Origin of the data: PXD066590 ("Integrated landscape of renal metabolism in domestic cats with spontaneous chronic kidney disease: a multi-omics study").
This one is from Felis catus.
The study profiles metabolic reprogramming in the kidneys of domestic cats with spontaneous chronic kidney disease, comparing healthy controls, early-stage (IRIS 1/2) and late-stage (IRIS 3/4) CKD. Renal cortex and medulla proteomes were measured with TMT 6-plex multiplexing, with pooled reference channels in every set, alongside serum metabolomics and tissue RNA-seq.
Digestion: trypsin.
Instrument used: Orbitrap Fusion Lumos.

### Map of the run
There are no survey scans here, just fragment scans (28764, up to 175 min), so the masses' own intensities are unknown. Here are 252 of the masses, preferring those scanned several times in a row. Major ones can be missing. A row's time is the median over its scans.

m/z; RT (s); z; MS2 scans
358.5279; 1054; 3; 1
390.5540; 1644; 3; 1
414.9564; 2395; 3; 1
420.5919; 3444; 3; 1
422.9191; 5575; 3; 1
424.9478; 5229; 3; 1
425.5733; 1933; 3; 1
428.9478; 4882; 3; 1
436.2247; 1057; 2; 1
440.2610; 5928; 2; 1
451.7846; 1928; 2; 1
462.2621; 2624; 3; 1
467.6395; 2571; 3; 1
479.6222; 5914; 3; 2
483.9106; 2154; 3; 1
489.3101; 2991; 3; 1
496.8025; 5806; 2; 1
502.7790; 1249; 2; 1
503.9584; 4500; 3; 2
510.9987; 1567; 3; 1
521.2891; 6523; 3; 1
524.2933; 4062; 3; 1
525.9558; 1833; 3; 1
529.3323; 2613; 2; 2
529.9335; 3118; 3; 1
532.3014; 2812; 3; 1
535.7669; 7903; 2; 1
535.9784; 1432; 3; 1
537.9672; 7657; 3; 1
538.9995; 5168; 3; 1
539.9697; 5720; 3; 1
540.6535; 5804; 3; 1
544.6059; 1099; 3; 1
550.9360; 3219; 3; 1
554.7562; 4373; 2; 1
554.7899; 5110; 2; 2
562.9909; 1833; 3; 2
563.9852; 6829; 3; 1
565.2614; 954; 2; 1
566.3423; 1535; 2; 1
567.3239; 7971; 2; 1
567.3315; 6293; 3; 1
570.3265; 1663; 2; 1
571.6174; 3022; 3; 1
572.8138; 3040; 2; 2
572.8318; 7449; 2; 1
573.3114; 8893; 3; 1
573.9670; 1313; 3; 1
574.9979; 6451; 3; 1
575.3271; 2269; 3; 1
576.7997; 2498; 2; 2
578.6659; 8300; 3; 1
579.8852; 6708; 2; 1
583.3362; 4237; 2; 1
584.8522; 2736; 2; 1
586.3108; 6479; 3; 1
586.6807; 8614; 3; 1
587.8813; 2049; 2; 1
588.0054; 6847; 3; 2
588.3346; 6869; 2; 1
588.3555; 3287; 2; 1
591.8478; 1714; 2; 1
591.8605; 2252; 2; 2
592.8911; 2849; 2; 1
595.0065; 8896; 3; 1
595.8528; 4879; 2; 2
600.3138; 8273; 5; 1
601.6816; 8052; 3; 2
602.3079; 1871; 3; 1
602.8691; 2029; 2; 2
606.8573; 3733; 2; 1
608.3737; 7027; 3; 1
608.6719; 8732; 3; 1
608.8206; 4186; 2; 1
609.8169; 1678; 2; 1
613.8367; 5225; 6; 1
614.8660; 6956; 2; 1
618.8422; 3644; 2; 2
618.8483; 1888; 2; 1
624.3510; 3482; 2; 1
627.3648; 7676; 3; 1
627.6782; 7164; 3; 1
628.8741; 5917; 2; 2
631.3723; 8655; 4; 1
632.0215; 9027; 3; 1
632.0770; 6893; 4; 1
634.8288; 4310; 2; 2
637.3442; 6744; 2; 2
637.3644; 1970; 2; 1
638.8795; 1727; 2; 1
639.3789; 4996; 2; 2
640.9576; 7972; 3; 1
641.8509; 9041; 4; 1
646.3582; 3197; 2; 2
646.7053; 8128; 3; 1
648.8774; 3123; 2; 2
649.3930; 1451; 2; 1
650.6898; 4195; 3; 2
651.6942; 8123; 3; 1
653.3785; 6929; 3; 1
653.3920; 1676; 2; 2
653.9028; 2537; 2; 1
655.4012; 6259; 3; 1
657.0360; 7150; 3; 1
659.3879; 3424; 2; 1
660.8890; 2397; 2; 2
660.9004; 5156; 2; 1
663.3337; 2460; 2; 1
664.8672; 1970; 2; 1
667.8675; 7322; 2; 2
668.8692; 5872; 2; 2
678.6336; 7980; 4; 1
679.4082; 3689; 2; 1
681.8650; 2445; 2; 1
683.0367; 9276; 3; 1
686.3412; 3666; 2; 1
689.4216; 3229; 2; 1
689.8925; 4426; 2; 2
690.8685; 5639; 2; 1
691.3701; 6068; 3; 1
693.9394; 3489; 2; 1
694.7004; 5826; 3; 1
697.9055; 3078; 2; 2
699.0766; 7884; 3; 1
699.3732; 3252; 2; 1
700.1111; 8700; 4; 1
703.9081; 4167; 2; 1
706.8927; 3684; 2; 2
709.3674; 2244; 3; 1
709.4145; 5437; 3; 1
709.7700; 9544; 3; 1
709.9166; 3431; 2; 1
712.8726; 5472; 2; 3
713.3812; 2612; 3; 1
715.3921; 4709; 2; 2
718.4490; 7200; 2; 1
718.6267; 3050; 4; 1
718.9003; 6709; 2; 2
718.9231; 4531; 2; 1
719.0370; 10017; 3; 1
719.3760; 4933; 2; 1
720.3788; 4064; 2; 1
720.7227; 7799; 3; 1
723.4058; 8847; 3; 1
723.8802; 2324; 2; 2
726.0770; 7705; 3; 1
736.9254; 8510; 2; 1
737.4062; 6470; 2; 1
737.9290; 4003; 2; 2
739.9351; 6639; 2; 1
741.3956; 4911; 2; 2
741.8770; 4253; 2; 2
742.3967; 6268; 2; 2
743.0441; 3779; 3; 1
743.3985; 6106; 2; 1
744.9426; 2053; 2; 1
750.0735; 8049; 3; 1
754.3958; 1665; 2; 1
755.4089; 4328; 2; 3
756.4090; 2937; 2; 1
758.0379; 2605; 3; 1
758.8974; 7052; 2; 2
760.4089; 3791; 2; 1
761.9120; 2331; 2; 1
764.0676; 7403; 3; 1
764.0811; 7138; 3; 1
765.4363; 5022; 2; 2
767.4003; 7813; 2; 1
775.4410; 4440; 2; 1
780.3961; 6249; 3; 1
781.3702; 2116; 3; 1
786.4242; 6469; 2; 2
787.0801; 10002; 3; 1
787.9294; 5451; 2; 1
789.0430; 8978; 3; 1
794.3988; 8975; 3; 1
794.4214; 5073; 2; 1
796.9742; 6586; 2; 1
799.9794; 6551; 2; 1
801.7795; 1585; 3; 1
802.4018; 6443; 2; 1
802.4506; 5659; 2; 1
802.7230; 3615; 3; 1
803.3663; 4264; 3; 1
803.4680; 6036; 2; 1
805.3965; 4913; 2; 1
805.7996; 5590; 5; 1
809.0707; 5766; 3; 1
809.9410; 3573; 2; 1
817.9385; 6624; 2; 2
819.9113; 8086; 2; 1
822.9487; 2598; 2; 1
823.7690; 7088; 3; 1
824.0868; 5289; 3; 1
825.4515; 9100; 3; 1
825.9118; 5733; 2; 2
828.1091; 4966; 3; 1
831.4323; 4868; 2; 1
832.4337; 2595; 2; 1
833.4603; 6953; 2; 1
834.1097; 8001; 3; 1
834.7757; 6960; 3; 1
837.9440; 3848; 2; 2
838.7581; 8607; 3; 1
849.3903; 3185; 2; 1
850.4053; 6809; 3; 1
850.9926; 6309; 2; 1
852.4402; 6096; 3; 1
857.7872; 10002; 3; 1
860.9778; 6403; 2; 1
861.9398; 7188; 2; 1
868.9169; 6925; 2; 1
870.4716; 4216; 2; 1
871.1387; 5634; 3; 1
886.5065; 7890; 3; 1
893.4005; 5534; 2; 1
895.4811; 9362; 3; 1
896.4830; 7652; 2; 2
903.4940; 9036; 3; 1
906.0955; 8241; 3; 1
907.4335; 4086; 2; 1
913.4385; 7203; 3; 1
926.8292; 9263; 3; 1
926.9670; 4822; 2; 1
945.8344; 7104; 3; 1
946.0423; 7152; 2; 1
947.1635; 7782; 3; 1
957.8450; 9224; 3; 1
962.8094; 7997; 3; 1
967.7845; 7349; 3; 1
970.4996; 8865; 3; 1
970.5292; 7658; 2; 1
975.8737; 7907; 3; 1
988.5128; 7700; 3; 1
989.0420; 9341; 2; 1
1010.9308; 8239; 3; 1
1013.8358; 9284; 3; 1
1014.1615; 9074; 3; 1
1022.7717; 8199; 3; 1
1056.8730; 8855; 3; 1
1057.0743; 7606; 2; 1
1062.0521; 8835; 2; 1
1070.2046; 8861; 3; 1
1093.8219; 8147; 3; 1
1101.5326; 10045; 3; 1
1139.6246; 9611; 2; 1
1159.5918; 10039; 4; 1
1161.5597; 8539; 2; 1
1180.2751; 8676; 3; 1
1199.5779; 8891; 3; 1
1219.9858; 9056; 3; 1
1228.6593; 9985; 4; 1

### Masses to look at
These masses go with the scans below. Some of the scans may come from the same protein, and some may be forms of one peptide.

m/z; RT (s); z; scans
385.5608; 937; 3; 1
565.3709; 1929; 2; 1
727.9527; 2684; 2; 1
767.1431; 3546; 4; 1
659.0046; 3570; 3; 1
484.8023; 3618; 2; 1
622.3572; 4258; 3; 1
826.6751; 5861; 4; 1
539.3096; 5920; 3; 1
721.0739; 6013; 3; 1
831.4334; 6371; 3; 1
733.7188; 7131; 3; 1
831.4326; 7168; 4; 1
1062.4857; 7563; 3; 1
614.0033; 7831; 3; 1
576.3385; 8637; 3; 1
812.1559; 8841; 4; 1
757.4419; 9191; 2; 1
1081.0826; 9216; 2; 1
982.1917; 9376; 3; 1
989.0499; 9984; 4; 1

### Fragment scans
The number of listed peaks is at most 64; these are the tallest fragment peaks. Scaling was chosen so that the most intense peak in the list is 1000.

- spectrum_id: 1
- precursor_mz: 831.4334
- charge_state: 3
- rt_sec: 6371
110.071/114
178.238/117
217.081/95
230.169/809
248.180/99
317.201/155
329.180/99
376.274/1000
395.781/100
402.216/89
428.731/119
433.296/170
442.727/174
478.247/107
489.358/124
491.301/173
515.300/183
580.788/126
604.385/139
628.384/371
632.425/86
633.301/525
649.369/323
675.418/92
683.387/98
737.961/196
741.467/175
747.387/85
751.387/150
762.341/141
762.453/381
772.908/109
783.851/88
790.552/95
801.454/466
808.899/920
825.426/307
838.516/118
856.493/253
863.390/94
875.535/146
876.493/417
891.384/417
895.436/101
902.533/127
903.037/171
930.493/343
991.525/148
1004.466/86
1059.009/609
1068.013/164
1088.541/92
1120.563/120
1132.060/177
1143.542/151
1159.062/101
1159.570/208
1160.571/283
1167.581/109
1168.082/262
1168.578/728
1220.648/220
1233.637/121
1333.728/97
Leading candidate: [TMT6plex]-SSNDEELRVLEDNSALDK[TMT6plex]
Confidence in the match: 0.99
Peak labels:
m/z 376.274: y1
m/z 491.301: y2
m/z 604.385: y3
m/z 675.418: y4
m/z 762.453: y5
m/z 876.493: y6
m/z 991.525: y7
m/z 1120.563: y8
m/z 1233.637: y9
m/z 801.454: y12^2
m/z 930.493: y14^2
m/z 1088.541: y17^2
m/z 317.201: b1
m/z 633.301: b4
m/z 762.341: b5
m/z 891.384: b6
m/z 1004.466: b7
m/z 1160.571: b8
m/z 580.788: b8^2
m/z 751.387: b11^2
m/z 808.899: b12^2
m/z 1059.009: b17^2
m/z 1143.542: b8-NH3
m/z 863.390: a6
m/z 825.426: precursor-H2O^3
m/z 230.169: cleaved tag

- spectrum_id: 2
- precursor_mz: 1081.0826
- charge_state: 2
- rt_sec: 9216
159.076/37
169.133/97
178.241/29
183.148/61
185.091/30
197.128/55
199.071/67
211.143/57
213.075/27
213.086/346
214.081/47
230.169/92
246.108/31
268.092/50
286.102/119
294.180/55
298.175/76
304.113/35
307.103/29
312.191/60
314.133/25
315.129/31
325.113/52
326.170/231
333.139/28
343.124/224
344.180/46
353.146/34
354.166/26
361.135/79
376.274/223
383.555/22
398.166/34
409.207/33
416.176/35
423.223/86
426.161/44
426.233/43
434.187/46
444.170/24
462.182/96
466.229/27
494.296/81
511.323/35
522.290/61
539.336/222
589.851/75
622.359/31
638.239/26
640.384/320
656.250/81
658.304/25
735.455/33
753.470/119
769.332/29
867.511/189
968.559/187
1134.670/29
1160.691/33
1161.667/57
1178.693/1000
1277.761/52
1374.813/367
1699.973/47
Leading candidate: [Acetyl]-SSSGTPDLPVPLTNLTYK[TMT6plex]
Confidence in the match: 0.99
Peak labels:
m/z 376.274: y1
m/z 539.336: y2
m/z 640.384: y3
m/z 753.470: y4
m/z 867.511: y5
m/z 968.559: y6
m/z 1178.693: y8
m/z 1277.761: y9
m/z 1374.813: y10
m/z 1699.973: y13
m/z 304.113: b3
m/z 361.135: b4
m/z 462.182: b5
m/z 735.455: y4-H2O
m/z 1160.691: y8-H2O
m/z 1161.667: y8-NH3
m/z 199.071: b2-H2O
m/z 286.102: b3-H2O
m/z 343.124: b4-H2O
m/z 444.170: b5-H2O
m/z 656.250: b7-H2O
m/z 769.332: b8-H2O
m/z 333.139: a4
m/z 434.187: a5
m/z 159.076: internal GT
m/z 169.133: internal PV-CO
m/z 183.148: internal LP-CO
m/z 185.091: internal PD-CO
m/z 197.128: internal PV
m/z 211.143: internal LP
m/z 213.086: internal PD
m/z 246.108: internal SGT
m/z 294.180: internal PVP
m/z 312.191: internal PLT
m/z 314.133: internal TPD
m/z 326.170: internal PDL
m/z 423.223: internal PDLP
m/z 426.233: internal PLTN
m/z 522.290: internal PDLPV
m/z 230.169: cleaved tag

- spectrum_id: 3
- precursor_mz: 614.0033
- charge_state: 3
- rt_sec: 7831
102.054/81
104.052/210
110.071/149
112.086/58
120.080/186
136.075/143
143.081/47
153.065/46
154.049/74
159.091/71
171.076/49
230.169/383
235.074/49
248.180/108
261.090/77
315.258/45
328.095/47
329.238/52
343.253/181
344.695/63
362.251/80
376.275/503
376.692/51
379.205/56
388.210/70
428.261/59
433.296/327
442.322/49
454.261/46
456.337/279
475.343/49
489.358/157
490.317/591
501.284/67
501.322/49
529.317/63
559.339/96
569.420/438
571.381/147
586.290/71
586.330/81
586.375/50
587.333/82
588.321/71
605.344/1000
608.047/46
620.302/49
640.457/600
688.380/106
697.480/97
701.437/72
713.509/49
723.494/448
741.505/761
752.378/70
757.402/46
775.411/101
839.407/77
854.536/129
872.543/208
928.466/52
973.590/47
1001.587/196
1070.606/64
Leading candidate: [TMT6plex]-LLLATMESM[Oxidation]N[Deamidated]GGK[TMT6plex]
Confidence in the match: 0.99
Peak labels:
m/z 376.275: y1
m/z 433.296: y2
m/z 490.317: y3
m/z 605.344: y4
m/z 752.378: y5
m/z 376.692: y5^2
m/z 839.407: y6
m/z 343.253: b1
m/z 456.337: b2
m/z 569.420: b3
m/z 640.457: b4
m/z 741.505: b5
m/z 872.543: b6
m/z 1001.587: b7
m/z 587.333: y4-H2O
m/z 588.321: y4-NH3
m/z 688.380: y5-CH4SO
m/z 344.695: y5-CH4SO^2
m/z 775.411: y6-CH4SO
m/z 723.494: b5-H2O
m/z 854.536: b6-H2O
m/z 1070.606: b8-H2O
m/z 315.258: a1
m/z 713.509: a5
m/z 973.590: a7
m/z 235.074: internal SM[Oxidation]
m/z 261.090: internal ME
m/z 102.054: immonium E
m/z 104.052: immonium M
m/z 230.169: cleaved tag

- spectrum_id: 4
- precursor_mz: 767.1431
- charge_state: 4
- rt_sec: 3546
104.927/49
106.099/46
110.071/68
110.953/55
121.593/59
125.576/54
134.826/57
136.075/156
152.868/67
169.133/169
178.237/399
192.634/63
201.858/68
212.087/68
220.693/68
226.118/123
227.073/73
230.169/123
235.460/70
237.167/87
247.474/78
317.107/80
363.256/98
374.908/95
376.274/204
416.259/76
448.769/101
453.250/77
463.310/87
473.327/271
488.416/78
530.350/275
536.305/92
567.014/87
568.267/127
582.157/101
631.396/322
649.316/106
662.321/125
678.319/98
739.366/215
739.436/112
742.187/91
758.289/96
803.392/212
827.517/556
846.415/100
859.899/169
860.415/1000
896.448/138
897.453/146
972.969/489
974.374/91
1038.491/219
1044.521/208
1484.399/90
Leading candidate: [TMT6plex]-REQGYTPSGTGNQNPAGMYPVTGPK[TMT6plex]
Confidence in the match: 0.90
Peak labels:
m/z 376.274: y1
m/z 473.327: y2
m/z 237.167: y2^2
m/z 530.350: y3
m/z 631.396: y4
m/z 827.517: y6
m/z 739.366: b12^2
m/z 803.392: b13^2
m/z 860.415: b14^2
m/z 972.969: b17^2
m/z 1038.491: b18^2
m/z 1044.521: b7-NH3
m/z 226.118: internal PAG
m/z 136.075: immonium Y
m/z 230.169: cleaved tag

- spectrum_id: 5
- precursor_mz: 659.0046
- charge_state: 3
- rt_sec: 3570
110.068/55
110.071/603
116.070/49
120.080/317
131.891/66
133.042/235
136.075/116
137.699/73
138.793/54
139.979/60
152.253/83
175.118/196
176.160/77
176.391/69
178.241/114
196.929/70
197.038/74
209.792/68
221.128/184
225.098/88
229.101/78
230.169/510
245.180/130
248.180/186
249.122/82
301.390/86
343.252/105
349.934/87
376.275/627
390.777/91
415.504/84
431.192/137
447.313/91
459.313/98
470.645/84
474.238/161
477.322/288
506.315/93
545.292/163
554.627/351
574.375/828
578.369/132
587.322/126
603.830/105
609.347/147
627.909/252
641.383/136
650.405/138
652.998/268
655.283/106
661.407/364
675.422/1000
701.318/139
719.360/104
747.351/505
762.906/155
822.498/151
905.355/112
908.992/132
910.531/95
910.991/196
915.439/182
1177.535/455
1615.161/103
Leading candidate: [TMT6plex]-EDLC[Carbamidomethyl]PAFDHSPTK[TMT6plex]
Confidence in the match: 0.99
Peak labels:
m/z 376.275: y1
m/z 477.322: y2
m/z 574.375: y3
m/z 661.407: y4
m/z 474.238: b2
m/z 587.322: b3
m/z 747.351: b4
m/z 915.439: b6
m/z 1177.535: b8
m/z 701.318: b10^2
m/z 459.313: y2-H2O
m/z 719.360: a4
m/z 652.998: precursor-H2O^3
m/z 225.098: internal HS
m/z 431.192: internal PAFD
m/z 655.283: internal PAFDHS
m/z 110.071: immonium H
m/z 120.080: immonium F
m/z 133.042: immonium C(cam)
m/z 230.169: cleaved tag

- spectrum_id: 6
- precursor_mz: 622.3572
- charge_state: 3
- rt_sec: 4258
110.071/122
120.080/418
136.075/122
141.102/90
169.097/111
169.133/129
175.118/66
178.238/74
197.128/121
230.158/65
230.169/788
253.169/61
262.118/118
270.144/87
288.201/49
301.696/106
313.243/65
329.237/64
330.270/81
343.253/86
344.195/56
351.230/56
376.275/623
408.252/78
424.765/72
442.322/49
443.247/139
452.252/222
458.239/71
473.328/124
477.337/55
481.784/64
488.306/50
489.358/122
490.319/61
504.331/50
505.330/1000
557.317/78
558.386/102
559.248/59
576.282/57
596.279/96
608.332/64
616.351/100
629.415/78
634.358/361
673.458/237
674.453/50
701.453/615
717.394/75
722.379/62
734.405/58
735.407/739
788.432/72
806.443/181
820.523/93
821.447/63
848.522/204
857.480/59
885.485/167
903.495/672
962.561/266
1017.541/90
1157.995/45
Leading candidate: K[TMT6plex]FPVFNPATEEK[TMT6plex]
Confidence in the match: 0.50
Close rivals: [TMT6plex]-KFPVFNPATEEK[TMT6plex] - 0.45
Same sequence; the site is what is uncertain.
Peak labels, taking the likeliest candidate:
m/z 376.275: y1
m/z 634.358: y3
m/z 735.407: y4
m/z 806.443: y5
m/z 903.495: y6
m/z 452.252: y6^2
m/z 1017.541: y7
m/z 505.330: b2
m/z 253.169: b2^2
m/z 301.696: b3^2
m/z 701.453: b4
m/z 351.230: b4^2
m/z 848.522: b5
m/z 424.765: b5^2
m/z 962.561: b6
m/z 481.784: b6^2
m/z 616.351: b9^2
m/z 717.394: y4-H2O
m/z 788.432: y5-H2O
m/z 885.485: y6-H2O
m/z 443.247: y6-H2O^2
m/z 488.306: b2-NH3
m/z 557.317: b8-NH3^2
m/z 330.270: a1
m/z 477.337: a2
m/z 673.458: a4
m/z 820.523: a5
m/z 141.102: internal PA-CO
m/z 169.097: internal PA
m/z 169.133: internal PV-CO
m/z 197.128: internal PV
m/z 262.118: internal FN
m/z 270.144: internal PAT
m/z 344.195: internal FPV
m/z 458.239: internal PVFN
m/z 120.080: immonium F
m/z 230.169: cleaved tag

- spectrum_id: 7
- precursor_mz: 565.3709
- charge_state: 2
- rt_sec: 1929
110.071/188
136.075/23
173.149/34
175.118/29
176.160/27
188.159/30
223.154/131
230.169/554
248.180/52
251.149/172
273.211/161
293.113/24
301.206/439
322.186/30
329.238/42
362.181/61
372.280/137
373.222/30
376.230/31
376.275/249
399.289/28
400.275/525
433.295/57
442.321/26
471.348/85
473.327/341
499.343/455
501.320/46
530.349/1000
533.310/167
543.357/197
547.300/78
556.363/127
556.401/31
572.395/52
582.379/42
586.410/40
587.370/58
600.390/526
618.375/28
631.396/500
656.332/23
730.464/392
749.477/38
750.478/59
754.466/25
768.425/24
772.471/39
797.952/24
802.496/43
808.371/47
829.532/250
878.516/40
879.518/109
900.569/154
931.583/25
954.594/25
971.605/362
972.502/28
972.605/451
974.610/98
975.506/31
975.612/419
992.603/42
Leading candidate: [TMT6plex]-AVVTPGK[TMT6plex]
Confidence in the match: 0.99
Peak labels:
m/z 376.275: y1
m/z 433.295: y2
m/z 530.349: y3
m/z 631.396: y4
m/z 730.464: y5
m/z 829.532: y6
m/z 301.206: b1
m/z 400.275: b2
m/z 499.343: b3
m/z 600.390: b4
m/z 754.466: b6
m/z 582.379: b4-H2O
m/z 273.211: a1
m/z 372.280: a2
m/z 471.348: a3
m/z 572.395: a4
m/z 556.363: precursor-H2O^2
m/z 230.169: cleaved tag

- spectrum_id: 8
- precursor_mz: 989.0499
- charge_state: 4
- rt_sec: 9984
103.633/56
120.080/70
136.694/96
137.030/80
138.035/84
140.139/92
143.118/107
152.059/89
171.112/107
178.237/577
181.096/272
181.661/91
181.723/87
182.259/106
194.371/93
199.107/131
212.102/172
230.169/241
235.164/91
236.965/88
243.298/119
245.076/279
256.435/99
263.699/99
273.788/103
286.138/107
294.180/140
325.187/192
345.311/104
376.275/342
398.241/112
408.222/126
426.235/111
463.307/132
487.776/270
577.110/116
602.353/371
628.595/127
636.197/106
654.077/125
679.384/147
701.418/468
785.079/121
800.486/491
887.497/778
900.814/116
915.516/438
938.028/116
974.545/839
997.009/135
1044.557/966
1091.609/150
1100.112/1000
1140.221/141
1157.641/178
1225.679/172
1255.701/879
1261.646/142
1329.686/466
Leading candidate: [TMT6plex]-MIQVVDEIDGIPTLPNLTPLFITIDPERDTK[TMT6plex] via the M+1 peak
Confidence in the match: 0.90
Peak labels:
m/z 376.275: y1
m/z 974.545: y6
m/z 487.776: y6^2
m/z 887.497: y13^2
m/z 938.028: y14^2
m/z 1100.112: y17^2
m/z 1255.701: y20^2
m/z 602.353: b3
m/z 701.418: b4
m/z 800.486: b5
m/z 915.516: b6
m/z 1044.557: b7
m/z 1157.641: b8
m/z 1329.686: b10
m/z 1091.609: y17-NH3^2
m/z 143.118: internal GI-CO
m/z 171.112: internal GI
m/z 181.096: internal PT-H2O
m/z 199.107: internal PT
m/z 212.102: internal PN
m/z 245.076: internal DE
m/z 286.138: internal IDG
m/z 325.187: internal LPN
m/z 426.235: internal TLPN
m/z 120.080: immonium F
m/z 230.169: cleaved tag

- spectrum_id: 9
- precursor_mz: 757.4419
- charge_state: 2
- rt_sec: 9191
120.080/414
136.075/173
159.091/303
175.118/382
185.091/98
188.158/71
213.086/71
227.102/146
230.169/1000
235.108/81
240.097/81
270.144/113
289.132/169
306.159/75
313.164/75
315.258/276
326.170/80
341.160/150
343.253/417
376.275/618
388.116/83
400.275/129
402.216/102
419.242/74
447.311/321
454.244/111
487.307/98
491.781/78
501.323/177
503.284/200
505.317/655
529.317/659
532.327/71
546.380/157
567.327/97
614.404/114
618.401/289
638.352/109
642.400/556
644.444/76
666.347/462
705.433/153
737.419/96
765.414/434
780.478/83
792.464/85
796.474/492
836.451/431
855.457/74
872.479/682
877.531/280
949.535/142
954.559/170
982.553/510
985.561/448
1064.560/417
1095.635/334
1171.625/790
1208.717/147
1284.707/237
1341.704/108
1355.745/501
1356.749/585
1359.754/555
Leading candidate: [TMT6plex]-LGELPGWILMR
Confidence in the match: 0.99
Peak labels:
m/z 175.118: y1
m/z 306.159: y2
m/z 419.242: y3
m/z 532.327: y4
m/z 872.479: y7
m/z 985.561: y8
m/z 1171.625: y10
m/z 343.253: b1
m/z 400.275: b2
m/z 529.317: b3
m/z 642.400: b4
m/z 796.474: b6
m/z 982.553: b7
m/z 1095.635: b8
m/z 1208.717: b9
m/z 289.132: y2-NH3
m/z 402.216: y3-NH3
m/z 855.457: y7-NH3
m/z 315.258: a1
m/z 501.323: a3
m/z 614.404: a4
m/z 954.559: a7
m/z 341.160: internal PGW
m/z 454.244: internal LPGW
m/z 567.327: internal PGWIL
m/z 159.091: immonium W
m/z 230.169: cleaved tag

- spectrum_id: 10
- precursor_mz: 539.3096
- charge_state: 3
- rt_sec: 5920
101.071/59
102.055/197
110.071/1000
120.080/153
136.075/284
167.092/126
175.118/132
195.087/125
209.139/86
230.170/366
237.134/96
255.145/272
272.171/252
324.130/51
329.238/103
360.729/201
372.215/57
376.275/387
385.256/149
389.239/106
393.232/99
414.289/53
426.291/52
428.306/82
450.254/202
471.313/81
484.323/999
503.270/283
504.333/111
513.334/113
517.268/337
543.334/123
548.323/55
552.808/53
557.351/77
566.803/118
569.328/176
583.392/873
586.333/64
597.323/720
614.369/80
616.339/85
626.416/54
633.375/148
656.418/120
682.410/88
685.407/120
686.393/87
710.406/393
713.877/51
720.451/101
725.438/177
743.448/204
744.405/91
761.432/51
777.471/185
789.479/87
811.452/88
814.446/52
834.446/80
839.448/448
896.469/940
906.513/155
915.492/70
Leading candidate: [TMT6plex]-YGFIEGHVVIPR
Confidence in the match: 0.99
Peak labels:
m/z 175.118: y1
m/z 272.171: y2
m/z 385.256: y3
m/z 484.323: y4
m/z 583.392: y5
m/z 720.451: y6
m/z 360.729: y6^2
m/z 777.471: y7
m/z 389.239: y7^2
m/z 906.513: y8
m/z 393.232: b1
m/z 450.254: b2
m/z 597.323: b3
m/z 710.406: b4
m/z 839.448: b5
m/z 896.469: b6
m/z 517.268: b7^2
m/z 566.803: b8^2
m/z 616.339: b9^2
m/z 255.145: y2-NH3
m/z 569.328: a3
m/z 682.410: a4
m/z 811.452: a5
m/z 167.092: internal GH-CO
m/z 195.087: internal GH
m/z 209.139: internal HV-CO
m/z 237.134: internal HV
m/z 324.130: internal EGH
m/z 102.055: immonium E
m/z 110.071: immonium H
m/z 120.080: immonium F
m/z 136.075: immonium Y
m/z 230.170: cleaved tag

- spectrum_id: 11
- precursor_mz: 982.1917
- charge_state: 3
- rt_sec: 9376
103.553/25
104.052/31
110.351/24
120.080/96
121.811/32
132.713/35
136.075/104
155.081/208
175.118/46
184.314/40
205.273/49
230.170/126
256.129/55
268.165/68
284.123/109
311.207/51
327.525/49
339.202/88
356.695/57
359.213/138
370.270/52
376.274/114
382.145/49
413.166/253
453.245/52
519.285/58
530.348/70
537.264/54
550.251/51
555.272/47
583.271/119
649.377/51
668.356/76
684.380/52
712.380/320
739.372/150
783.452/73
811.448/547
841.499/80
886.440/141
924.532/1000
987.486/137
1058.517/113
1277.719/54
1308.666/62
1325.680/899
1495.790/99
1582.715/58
Leading candidate: [TMT6plex]-EPQQVIPGEELGLPGLATFGYSLSGR
Confidence in the match: 0.90
Peak labels:
m/z 175.118: y1
m/z 519.285: y5
m/z 739.372: y7
m/z 886.440: y8
m/z 987.486: y9
m/z 1058.517: y10
m/z 1325.680: y13
m/z 1495.790: y15
m/z 359.213: b1
m/z 712.380: b4
m/z 811.448: b5
m/z 924.532: b6
m/z 783.452: a5
m/z 155.081: internal PG
m/z 268.165: internal IPG
m/z 284.123: internal PGE
m/z 339.202: internal PGLA
m/z 413.166: internal PGEE
m/z 453.245: internal PQQV
m/z 583.271: internal PGEELG
m/z 120.080: immonium F
m/z 136.075: immonium Y
m/z 230.170: cleaved tag

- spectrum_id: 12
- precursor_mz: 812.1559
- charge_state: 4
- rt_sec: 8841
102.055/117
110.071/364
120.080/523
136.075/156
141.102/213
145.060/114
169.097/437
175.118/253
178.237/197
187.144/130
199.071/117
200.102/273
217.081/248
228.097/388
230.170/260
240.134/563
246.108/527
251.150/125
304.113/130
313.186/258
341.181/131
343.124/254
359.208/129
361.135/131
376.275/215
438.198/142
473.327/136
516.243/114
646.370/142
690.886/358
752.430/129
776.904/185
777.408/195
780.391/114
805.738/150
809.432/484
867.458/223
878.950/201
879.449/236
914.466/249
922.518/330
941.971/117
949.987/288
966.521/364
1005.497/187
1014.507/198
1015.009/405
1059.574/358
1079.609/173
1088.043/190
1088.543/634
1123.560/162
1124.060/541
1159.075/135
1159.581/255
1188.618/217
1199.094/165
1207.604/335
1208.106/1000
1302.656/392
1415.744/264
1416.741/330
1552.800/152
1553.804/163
Leading candidate: unknown

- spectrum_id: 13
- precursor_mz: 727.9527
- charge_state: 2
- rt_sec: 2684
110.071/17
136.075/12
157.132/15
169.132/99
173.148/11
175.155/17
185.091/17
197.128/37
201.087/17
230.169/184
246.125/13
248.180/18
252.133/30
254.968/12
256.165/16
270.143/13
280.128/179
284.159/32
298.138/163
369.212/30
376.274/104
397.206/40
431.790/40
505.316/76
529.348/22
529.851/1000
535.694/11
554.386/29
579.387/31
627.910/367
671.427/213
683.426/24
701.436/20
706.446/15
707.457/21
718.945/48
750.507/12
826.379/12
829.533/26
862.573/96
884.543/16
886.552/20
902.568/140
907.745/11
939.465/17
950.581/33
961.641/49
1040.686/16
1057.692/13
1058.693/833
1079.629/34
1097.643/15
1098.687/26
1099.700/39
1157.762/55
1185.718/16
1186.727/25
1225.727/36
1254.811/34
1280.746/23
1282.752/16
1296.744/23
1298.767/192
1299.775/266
Leading candidate: [Acetyl]-ASPVPVK[TMT6plex]EK[TMT6plex]
Confidence in the match: 0.99
Peak labels:
m/z 376.274: y1
m/z 505.316: y2
m/z 862.573: y3
m/z 961.641: y4
m/z 1058.693: y5
m/z 529.851: y5^2
m/z 1157.762: y6
m/z 579.387: y6^2
m/z 1254.811: y7
m/z 627.910: y7^2
m/z 671.427: y8^2
m/z 201.087: b2
m/z 298.138: b3
m/z 397.206: b4
m/z 950.581: b7
m/z 1079.629: b8
m/z 1040.686: y5-H2O
m/z 280.128: b3-H2O
m/z 270.143: a3
m/z 369.212: a4
m/z 718.945: precursor-H2O^2
m/z 169.132: internal PV-CO
m/z 185.091: internal SP
m/z 197.128: internal PV
m/z 284.159: internal SPV
m/z 554.386: internal PVK[TMT6plex]
m/z 683.426: internal PVK[TMT6plex]E
m/z 750.507: internal PVPVK[TMT6plex]
m/z 230.169: cleaved tag

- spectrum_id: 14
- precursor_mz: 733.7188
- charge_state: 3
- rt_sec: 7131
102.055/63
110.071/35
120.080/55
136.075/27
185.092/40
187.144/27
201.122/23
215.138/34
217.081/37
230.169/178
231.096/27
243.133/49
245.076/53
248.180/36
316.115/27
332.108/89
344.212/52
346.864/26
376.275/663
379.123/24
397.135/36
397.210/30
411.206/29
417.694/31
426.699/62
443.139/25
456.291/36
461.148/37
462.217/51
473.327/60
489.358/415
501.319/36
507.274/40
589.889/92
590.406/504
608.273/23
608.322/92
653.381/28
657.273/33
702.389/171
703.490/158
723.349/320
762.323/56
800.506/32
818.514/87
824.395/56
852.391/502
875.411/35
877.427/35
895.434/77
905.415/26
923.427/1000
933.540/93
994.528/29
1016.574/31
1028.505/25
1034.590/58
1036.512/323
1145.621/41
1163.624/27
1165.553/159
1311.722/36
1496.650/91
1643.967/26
Leading candidate: [TMT6plex]-NYTDEAIETDDLTIK[TMT6plex]
Confidence in the match: 0.99
Peak labels:
m/z 376.275: y1
m/z 489.358: y2
m/z 590.406: y3
m/z 703.490: y4
m/z 818.514: y5
m/z 933.540: y6
m/z 1034.590: y7
m/z 1163.624: y8
m/z 344.212: b1
m/z 507.274: b2
m/z 608.322: b3
m/z 723.349: b4
m/z 852.391: b5
m/z 923.427: b6
m/z 1036.512: b7
m/z 1165.553: b8
m/z 1496.650: b11
m/z 800.506: y5-H2O
m/z 1016.574: y7-H2O
m/z 1145.621: y8-H2O
m/z 905.415: b6-H2O
m/z 824.395: a5
m/z 895.434: a6
m/z 187.144: internal LT-CO
m/z 215.138: internal LT
m/z 217.081: internal TD
m/z 231.096: internal ET
m/z 243.133: internal IE
m/z 245.076: internal DE
m/z 316.115: internal DEA
m/z 332.108: internal TDD
m/z 461.148: internal ETDD
m/z 102.055: immonium E
m/z 136.075: immonium Y
m/z 230.169: cleaved tag

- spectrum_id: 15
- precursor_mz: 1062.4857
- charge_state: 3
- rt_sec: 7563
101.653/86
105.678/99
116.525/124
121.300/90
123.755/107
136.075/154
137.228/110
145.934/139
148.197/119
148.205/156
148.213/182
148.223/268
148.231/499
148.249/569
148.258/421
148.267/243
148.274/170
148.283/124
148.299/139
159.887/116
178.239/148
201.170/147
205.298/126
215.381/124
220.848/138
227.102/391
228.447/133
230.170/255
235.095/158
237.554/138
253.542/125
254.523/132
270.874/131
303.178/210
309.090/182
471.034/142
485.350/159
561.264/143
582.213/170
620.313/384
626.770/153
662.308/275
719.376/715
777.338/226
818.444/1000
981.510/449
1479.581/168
Leading candidate: [TMT6plex]-MC[Carbamidomethyl]VVVYPEVEGGSGTEELNEDTEEQR
Confidence in the match: 0.90
Peak labels:
m/z 303.178: y2
m/z 561.264: y4
m/z 662.308: y5
m/z 777.338: y6
m/z 620.313: b3
m/z 719.376: b4
m/z 818.444: b5
m/z 981.510: b6
m/z 136.075: immonium Y
m/z 230.170: cleaved tag

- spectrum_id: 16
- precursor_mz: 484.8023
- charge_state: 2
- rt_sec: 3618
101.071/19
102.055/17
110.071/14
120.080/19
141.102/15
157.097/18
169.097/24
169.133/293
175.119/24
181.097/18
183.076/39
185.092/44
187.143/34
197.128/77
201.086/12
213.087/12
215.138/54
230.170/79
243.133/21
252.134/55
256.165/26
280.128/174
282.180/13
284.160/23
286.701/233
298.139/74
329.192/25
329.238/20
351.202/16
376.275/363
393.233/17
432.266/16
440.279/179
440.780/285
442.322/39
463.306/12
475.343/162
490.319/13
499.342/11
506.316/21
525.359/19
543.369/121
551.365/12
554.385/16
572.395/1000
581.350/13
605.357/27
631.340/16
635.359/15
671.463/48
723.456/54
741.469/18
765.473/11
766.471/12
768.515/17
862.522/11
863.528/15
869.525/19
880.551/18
Against scan 13, the neutral mass is about 486.30 Da lighter. Recurring here: that scan's b2, b3 and y1. Shifted by that mass: scan 13's y4 to 475.343 (y2 here), y5 to 572.395 (y3 here), y6 to 671.463 (y4 here), y7 to 768.515 (y5 here).
Leading candidate: [Acetyl]-ASPVPVK[TMT6plex]
Confidence in the match: 0.99
Peak labels:
m/z 376.275: y1
m/z 475.343: y2
m/z 572.395: y3
m/z 671.463: y4
m/z 768.515: y5
m/z 201.086: b2
m/z 298.139: b3
m/z 554.385: y3-H2O
m/z 183.076: b2-H2O
m/z 280.128: b3-H2O
m/z 157.097: internal SP-CO
m/z 169.133: internal PV-CO
m/z 185.092: internal SP
m/z 197.128: internal PV
m/z 284.160: internal SPV
m/z 230.170: cleaved tag

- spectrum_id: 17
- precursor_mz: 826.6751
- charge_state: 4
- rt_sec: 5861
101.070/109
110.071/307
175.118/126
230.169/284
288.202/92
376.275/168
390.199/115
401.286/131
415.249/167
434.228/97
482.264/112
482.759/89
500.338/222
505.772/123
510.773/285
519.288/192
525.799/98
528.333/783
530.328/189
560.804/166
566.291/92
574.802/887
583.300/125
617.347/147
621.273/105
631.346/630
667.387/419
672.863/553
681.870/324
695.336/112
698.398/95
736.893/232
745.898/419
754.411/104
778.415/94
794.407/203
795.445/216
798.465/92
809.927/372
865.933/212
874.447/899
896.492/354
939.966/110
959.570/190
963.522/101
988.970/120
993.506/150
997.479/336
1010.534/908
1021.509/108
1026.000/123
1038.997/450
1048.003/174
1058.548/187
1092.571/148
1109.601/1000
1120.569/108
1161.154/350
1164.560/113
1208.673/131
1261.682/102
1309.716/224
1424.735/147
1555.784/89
Leading candidate: no peptide assigned
Several fragments fit a peptide of similar m/z: [TMT6plex]-GAGIPGQHGQITQQEM[Oxidation]DTVVNTQHEILR, charge 4, m/z 826.42; its peaks: y1 175.118, y2 288.202, y3 401.286, b3 415.249, b4 528.333, y4 530.328, y5 667.387, y6 795.445, y7 896.492, y8 1010.534, y9 1109.601, y10 1208.673, y11 1309.716

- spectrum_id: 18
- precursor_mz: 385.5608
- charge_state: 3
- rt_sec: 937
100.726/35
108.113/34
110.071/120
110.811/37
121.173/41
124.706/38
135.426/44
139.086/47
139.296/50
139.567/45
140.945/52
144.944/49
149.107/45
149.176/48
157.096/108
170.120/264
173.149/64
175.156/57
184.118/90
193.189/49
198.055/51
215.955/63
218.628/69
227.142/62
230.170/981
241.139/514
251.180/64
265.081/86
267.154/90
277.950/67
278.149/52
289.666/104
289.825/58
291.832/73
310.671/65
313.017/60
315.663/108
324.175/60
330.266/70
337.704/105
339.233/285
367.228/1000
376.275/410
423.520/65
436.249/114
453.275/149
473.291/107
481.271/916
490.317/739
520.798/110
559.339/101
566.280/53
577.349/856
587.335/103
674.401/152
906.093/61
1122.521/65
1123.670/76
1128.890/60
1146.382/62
Leading candidate: [TMT6plex]-NHPGGSK[TMT6plex]
Confidence in the match: 0.75
Peak labels:
m/z 376.275: y1
m/z 577.349: y4
m/z 674.401: y5
m/z 337.704: y5^2
m/z 481.271: b2
m/z 241.139: b2^2
m/z 289.666: b3^2
m/z 559.339: y4-H2O
m/z 453.275: a2
m/z 110.071: immonium H
m/z 230.170: cleaved tag

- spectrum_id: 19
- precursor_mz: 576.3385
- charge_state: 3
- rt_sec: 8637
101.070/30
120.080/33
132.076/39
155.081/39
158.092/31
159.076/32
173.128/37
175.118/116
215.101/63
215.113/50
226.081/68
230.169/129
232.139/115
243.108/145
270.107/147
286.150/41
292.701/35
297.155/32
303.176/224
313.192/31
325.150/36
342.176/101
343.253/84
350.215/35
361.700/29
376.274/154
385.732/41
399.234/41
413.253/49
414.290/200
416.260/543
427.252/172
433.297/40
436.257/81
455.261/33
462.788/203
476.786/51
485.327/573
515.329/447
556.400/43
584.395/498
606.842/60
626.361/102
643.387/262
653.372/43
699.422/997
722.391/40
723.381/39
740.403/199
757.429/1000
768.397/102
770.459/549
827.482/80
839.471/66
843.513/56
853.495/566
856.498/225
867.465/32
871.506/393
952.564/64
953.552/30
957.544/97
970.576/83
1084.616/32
Leading candidate: [TMT6plex]-LAAVDATVNQVLAGR
Confidence in the match: 0.99
Peak labels:
m/z 175.118: y1
m/z 232.139: y2
m/z 303.176: y3
m/z 416.260: y4
m/z 515.329: y5
m/z 643.387: y6
m/z 757.429: y7
m/z 856.498: y8
m/z 957.544: y9
m/z 343.253: b1
m/z 414.290: b2
m/z 485.327: b3
m/z 584.395: b4
m/z 699.422: b5
m/z 770.459: b6
m/z 871.506: b7
m/z 970.576: b8
m/z 1084.616: b9
m/z 158.092: y1-NH3
m/z 215.113: y2-NH3
m/z 286.150: y3-NH3
m/z 399.234: y4-NH3
m/z 626.361: y6-NH3
m/z 740.403: y7-NH3
m/z 839.471: y8-NH3
m/z 853.495: b7-H2O
m/z 952.564: b8-H2O
m/z 556.400: a4
m/z 843.513: a7
m/z 215.101: internal VD
m/z 243.108: internal NQ
m/z 342.176: internal VNQ
m/z 455.261: internal NQVL
m/z 101.070: immonium Q
m/z 230.169: cleaved tag

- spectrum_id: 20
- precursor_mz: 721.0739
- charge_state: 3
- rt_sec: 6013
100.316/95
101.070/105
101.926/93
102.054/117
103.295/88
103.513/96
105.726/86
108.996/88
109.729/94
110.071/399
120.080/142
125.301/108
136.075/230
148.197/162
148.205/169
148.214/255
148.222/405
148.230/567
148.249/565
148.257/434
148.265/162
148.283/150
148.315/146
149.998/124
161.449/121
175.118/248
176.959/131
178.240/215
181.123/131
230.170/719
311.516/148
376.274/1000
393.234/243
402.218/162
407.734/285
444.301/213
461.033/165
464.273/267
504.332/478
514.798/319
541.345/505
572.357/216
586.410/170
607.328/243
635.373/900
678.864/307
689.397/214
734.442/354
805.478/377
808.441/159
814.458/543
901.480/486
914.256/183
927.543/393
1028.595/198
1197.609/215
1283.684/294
Leading candidate: [TMT6plex]-TIQQNITEQAAVMQK[TMT6plex]
Confidence in the match: 0.99
Peak labels:
m/z 376.274: y1
m/z 504.332: y2
m/z 635.373: y3
m/z 734.442: y4
m/z 805.478: y5
m/z 444.301: b2
m/z 572.357: b3
m/z 814.458: b5
m/z 927.543: b6
m/z 1028.595: b7
m/z 101.070: immonium Q
m/z 102.054: immonium E
m/z 230.170: cleaved tag

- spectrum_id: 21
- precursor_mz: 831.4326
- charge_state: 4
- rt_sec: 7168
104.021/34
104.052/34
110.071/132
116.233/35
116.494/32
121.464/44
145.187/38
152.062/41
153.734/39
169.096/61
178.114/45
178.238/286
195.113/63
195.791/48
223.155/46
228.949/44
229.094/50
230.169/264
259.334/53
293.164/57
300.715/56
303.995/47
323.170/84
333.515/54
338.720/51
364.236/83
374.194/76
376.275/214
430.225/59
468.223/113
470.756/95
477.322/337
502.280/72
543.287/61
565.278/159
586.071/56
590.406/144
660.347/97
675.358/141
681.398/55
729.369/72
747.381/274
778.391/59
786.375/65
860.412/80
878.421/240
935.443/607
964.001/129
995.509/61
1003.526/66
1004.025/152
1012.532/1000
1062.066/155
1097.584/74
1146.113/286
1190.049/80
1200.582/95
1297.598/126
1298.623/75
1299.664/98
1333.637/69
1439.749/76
Leading candidate: [TMT6plex]-SGQTGSMGPPAVPPSFRPEDELEHLTK[TMT6plex]
Confidence in the match: 0.99
Peak labels:
m/z 376.275: y1
m/z 477.322: y2
m/z 590.406: y3
m/z 364.236: y4^2
m/z 1439.749: y10
m/z 964.001: y14^2
m/z 1012.532: y15^2
m/z 675.358: y15^3
m/z 1062.066: y16^2
m/z 1097.584: y17^2
m/z 1146.113: y18^2
m/z 502.280: b3
m/z 660.347: b5
m/z 747.381: b6
m/z 878.421: b7
m/z 935.443: b8
m/z 1200.582: b11
m/z 1299.664: b12
m/z 1298.623: b23^2
m/z 1003.526: y15-H2O^2
m/z 1004.025: y15-NH3^2
m/z 729.369: b6-H2O
m/z 860.412: b7-H2O
m/z 169.096: internal PA
m/z 195.113: internal PP
m/z 323.170: internal GPPA
m/z 104.052: immonium M
m/z 110.071: immonium H
m/z 230.169: cleaved tag

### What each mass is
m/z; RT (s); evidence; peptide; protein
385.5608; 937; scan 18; [TMT6plex]-NHPGGSK[TMT6plex] (uncertain); SLC7A8, if the peptide is right
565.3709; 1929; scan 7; [TMT6plex]-AVVTPGK[TMT6plex]; NCL
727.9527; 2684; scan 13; [Acetyl]-ASPVPVK[TMT6plex]EK[TMT6plex]; ATP5MF
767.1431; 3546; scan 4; [TMT6plex]-REQGYTPSGTGNQNPAGMYPVTGPK[TMT6plex]; LPP
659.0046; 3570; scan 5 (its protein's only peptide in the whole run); [TMT6plex]-EDLC[Carbamidomethyl]PAFDHSPTK[TMT6plex]; PTPN2 (rests on one peptide)
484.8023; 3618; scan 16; [Acetyl]-ASPVPVK[TMT6plex]; ATP5MF
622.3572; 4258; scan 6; K[TMT6plex]FPVFNPATEEK[TMT6plex] (site uncertain); ALDH1A1
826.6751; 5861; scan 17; unknown; -
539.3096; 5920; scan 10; [TMT6plex]-YGFIEGHVVIPR; CD44
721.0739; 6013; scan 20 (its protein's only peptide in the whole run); [TMT6plex]-TIQQNITEQAAVMQK[TMT6plex]; VCPIP1 (rests on one peptide)
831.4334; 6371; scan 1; [TMT6plex]-SSNDEELRVLEDNSALDK[TMT6plex]; DPP4
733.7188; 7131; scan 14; [TMT6plex]-NYTDEAIETDDLTIK[TMT6plex]; PSMA7
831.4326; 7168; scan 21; [TMT6plex]-SGQTGSMGPPAVPPSFRPEDELEHLTK[TMT6plex]; LPP
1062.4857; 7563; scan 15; [TMT6plex]-MC[Carbamidomethyl]VVVYPEVEGGSGTEELNEDTEEQR; SLC7A8
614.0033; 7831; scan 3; [TMT6plex]-LLLATMESM[Oxidation]N[Deamidated]GGK[TMT6plex]; ALDH1A1
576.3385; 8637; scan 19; [TMT6plex]-LAAVDATVNQVLAGR; PDIA6
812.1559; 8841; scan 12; unknown; -
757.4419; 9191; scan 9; [TMT6plex]-LGELPGWILMR; ATP5MF
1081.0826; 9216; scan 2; [Acetyl]-SSSGTPDLPVPLTNLTYK[TMT6plex]; ALDH1A1
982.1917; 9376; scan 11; [TMT6plex]-EPQQVIPGEELGLPGLATFGYSLSGR; ITGA3
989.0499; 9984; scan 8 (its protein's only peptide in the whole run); [TMT6plex]-MIQVVDEIDGIPTLPNLTPLFITIDPERDTK[TMT6plex] via the M+1 peak; SCO1 (rests on one peptide)

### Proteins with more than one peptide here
- Scans 2, 3 and 6: 3 peptides of Aldehyde dehydrogenase domain-containing protein (ALDH1A1, A0ABI7Y9T4). These scans cover residues 2-19, 37-48 and 101-113 of its 501 residues.
- Scans 4 and 21: 2 peptides of LIM zinc-binding domain-containing protein (LPP, A0ABI8AAJ6). These scans cover residues 353-377 and 397-423 of its 637 residues.
- Scans 9, 13 and 16: 3 peptides of ATP synthase F(0) complex subunit f, mitochondrial (ATP5MF, A0ABI7WET9). These scans cover residues 50-58 and 65-75 of its 136 residues.